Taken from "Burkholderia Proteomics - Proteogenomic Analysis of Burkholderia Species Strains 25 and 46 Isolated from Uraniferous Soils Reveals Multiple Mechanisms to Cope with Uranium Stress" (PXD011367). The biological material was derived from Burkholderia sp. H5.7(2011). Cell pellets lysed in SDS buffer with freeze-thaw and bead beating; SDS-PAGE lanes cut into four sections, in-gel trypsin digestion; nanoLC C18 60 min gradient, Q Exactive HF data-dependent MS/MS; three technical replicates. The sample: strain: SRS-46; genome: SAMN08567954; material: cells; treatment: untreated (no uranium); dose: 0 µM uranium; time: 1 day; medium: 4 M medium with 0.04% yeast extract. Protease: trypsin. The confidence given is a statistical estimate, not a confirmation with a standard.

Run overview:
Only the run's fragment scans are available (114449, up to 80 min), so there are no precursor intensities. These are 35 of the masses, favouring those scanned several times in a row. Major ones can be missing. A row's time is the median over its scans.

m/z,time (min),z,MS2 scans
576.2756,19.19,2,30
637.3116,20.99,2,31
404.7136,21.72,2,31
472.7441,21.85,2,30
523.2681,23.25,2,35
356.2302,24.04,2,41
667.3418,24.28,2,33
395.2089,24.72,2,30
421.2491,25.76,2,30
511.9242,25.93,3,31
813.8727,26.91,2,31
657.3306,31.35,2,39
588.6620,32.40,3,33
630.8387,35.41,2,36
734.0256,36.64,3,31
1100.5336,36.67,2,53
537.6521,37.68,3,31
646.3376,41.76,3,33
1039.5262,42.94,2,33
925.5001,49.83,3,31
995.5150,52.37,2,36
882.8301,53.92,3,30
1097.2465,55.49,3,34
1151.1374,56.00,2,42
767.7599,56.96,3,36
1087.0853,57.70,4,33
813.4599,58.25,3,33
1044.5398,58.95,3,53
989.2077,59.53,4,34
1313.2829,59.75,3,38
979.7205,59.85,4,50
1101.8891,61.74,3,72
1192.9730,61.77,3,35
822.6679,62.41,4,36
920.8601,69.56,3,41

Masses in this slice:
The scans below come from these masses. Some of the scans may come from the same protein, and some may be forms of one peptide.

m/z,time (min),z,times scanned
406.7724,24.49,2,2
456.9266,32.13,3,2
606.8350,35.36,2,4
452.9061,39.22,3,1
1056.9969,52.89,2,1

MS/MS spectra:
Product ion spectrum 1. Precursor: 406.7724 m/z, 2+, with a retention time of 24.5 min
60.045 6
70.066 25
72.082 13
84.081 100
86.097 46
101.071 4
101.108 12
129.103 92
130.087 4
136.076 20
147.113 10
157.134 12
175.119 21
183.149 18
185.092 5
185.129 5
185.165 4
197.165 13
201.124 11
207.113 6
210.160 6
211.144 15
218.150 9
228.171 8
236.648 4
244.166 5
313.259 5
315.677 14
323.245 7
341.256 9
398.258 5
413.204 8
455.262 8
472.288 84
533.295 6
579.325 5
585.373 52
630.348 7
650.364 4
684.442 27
Shortlist:
1) KVIPSLR, 99%
Labelled peaks: 60.045 imm(S) | 70.066 imm(P) | 72.082 imm(V) | 84.081 imm(K-NH3) | 86.097 imm(L/I) | 101.108 a1 | 175.119 y1 | 185.092 int(PS) | 201.124 int(SL) | 210.160 b2-H2O | 211.144 b2-NH3 | 228.171 b2 | 236.648 y4(2+) | 313.259 a3 | 323.245 b3-H2O | 341.256 b3 | 398.258 parent-NH3(2+) | 455.262 y4-NH3 | 472.288 y4 | 585.373 y5 | 684.442 y6

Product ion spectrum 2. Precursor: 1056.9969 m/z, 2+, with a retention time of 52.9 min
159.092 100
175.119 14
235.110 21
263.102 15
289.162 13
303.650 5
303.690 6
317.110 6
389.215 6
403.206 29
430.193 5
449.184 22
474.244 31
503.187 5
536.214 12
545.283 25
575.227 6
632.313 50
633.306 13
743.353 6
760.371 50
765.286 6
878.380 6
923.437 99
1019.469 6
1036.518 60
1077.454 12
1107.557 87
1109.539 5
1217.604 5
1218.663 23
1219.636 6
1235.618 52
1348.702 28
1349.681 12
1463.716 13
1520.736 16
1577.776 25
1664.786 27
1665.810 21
Shortlist:
1) DFWSGGDLQALYQSAANNR, 99%
Labelled peaks: 159.092 imm(W) | 175.119 y1 | 235.110 a2 | 263.102 b2 | 289.162 y2 | 317.110 int(SGGD) | 403.206 y3 | 449.184 b3 | 474.244 y4 | 536.214 b4 | 545.283 y5 | 575.227 b5-H2O | 632.313 y6 | 743.353 y7-NH3 | 760.371 y7 | 765.286 b7 | 878.380 b8 | 923.437 y8 | 1036.518 y9 | 1077.454 b10 | 1107.557 y10 | 1217.604 y11-H2O | 1235.618 y11 | 1348.702 y12 | 1463.716 y13 | 1520.736 y14 | 1577.776 y15 | 1664.786 y16

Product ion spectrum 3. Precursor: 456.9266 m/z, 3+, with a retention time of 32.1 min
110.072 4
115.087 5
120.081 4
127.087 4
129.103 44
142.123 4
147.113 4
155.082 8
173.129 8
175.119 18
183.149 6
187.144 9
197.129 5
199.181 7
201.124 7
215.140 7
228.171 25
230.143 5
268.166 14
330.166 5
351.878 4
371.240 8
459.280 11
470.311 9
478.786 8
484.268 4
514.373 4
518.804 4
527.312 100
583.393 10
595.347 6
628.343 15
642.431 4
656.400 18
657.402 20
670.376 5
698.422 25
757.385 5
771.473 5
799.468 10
Shortlist:
1) LSDPGLVLDGARR, 50%
2) ISDPGLVLDGARR, 50%
Mass alone cannot separate the I and L versions.
Labelled peaks for the leading candidate: 173.129 a2 | 175.119 y1 | 201.124 b2 | 230.143 y4(2+) | 268.166 int(PGL) | 351.878 y10(3+) | 459.280 y4 | 478.786 y9(2+) | 518.804 y10-NH3(2+) | 527.312 y10(2+) | 595.347 int(PGLVLD) | 628.343 y12(2+)

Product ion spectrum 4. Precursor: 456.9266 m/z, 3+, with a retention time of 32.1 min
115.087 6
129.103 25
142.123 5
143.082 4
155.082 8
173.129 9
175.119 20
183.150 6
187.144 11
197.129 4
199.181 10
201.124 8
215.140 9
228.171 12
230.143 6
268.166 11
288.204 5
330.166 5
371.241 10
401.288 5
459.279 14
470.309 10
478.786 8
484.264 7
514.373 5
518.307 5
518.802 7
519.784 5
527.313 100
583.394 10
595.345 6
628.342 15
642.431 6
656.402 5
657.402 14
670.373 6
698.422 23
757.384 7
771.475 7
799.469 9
Shortlist:
1) LSDPGLVLDGARR, 50%
2) ISDPGLVLDGARR, 50%
Mass alone cannot separate the I and L versions.
Labelled peaks for the leading candidate: 155.082 int(PG) | 173.129 a2 | 175.119 y1 | 201.124 b2 | 230.143 y4(2+) | 268.166 int(PGL) | 459.279 y4 | 478.786 y9(2+) | 518.307 y10-H2O(2+) | 518.802 y10-NH3(2+) | 527.313 y10(2+) | 595.345 int(PGLVLD) | 628.342 y12(2+)

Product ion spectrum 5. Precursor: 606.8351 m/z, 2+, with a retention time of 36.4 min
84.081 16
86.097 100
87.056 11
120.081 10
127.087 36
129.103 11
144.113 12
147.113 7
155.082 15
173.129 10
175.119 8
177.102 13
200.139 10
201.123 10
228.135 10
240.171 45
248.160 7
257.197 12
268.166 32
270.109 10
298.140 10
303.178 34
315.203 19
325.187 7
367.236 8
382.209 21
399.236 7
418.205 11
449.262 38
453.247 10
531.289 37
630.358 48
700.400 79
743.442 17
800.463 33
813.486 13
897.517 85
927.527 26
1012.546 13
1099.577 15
Shortlist:
1) LSDPGLVLDGAR, 50%
2) ISDPGLVLDGAR, 50%
Mass alone cannot separate the I and L versions.
Labelled peaks for the leading candidate: 86.097 imm(L/I) | 127.087 int(PG-CO) | 155.082 int(PG) | 173.129 a2 | 175.119 y1 | 201.123 b2 | 268.166 int(PGL) | 270.109 int(DPG) | 298.140 b3-H2O | 303.178 y3 | 367.236 int(PGLV) | 418.205 y4 | 449.262 y9(2+) | 531.289 y5 | 630.358 y6 | 743.442 y7 | 800.463 y8 | 897.517 y9 | 1012.546 y10 | 1099.577 y11

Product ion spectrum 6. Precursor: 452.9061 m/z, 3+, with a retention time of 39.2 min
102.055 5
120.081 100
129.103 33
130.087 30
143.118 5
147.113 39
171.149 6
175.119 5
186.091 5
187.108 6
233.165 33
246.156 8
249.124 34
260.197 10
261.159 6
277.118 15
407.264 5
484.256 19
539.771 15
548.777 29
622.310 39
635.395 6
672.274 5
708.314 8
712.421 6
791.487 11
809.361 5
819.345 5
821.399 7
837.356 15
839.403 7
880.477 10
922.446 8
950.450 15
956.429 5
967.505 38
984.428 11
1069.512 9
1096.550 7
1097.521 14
Shortlist:
1) IFESGMREFLK, 99%
Labelled peaks: 102.055 imm(E) | 120.081 imm(F) | 129.103 y1-H2O | 130.087 y1-NH3 | 147.113 y1 | 233.165 a2 | 249.124 int(FE-CO) | 260.197 y2 | 261.159 b2 | 277.118 int(FE) | 407.264 y3 | 484.256 y8(2+) | 539.771 y9-H2O(2+) | 548.777 y9(2+) | 622.310 y10(2+) | 821.399 b7 | 880.477 y7 | 922.446 a8 | 950.450 b8 | 967.505 y8 | 1069.512 a9 | 1096.550 y9 | 1097.521 b9

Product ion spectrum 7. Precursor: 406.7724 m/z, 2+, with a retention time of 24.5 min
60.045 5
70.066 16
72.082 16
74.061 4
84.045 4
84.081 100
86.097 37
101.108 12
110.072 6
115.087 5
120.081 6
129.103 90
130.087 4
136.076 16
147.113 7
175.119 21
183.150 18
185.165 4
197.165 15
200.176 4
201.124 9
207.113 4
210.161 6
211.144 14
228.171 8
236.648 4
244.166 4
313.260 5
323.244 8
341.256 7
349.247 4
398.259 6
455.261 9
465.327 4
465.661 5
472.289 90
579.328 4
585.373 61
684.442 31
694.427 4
The same precursor as scan 1 and at about the same time. Recurring here: scan 1's b2, b3, y1, y4, y4(2+), y5 and y6.
Shortlist:
1) KVIPSLR, 98%
Labelled peaks: 60.045 imm(S) | 70.066 imm(P) | 72.082 imm(V) | 84.081 imm(K-NH3) | 86.097 imm(L/I) | 101.108 a1 | 175.119 y1 | 200.176 a2 | 201.124 int(SL) | 210.161 b2-H2O | 211.144 b2-NH3 | 228.171 b2 | 236.648 y4(2+) | 313.260 a3 | 323.244 b3-H2O | 341.256 b3 | 398.259 parent-NH3(2+) | 455.261 y4-NH3 | 472.289 y4 | 585.373 y5 | 684.442 y6

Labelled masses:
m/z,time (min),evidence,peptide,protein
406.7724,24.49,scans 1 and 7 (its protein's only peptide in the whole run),KVIPSLR,Cytokinin riboside 5'-monophosphate phosphoribohydrolase (A0A0J5WBH5) (rests on one peptide)
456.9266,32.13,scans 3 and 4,LSDPGLVLDGARR (I or L uncertain),tolQ
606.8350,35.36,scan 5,LSDPGLVLDGAR (I or L uncertain),tolQ
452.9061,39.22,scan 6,IFESGMREFLK,tolQ
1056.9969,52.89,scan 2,DFWSGGDLQALYQSAANNR,tolQ

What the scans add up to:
- Scans 2, 3, 4, 5 and 6: 4 peptides of Tol-Pal system protein TolQ (tolQ, A0AA89CD20, Burkholderia cepacia). These scans cover residues 58-76, 85-95 and 101-113 of its 225 residues.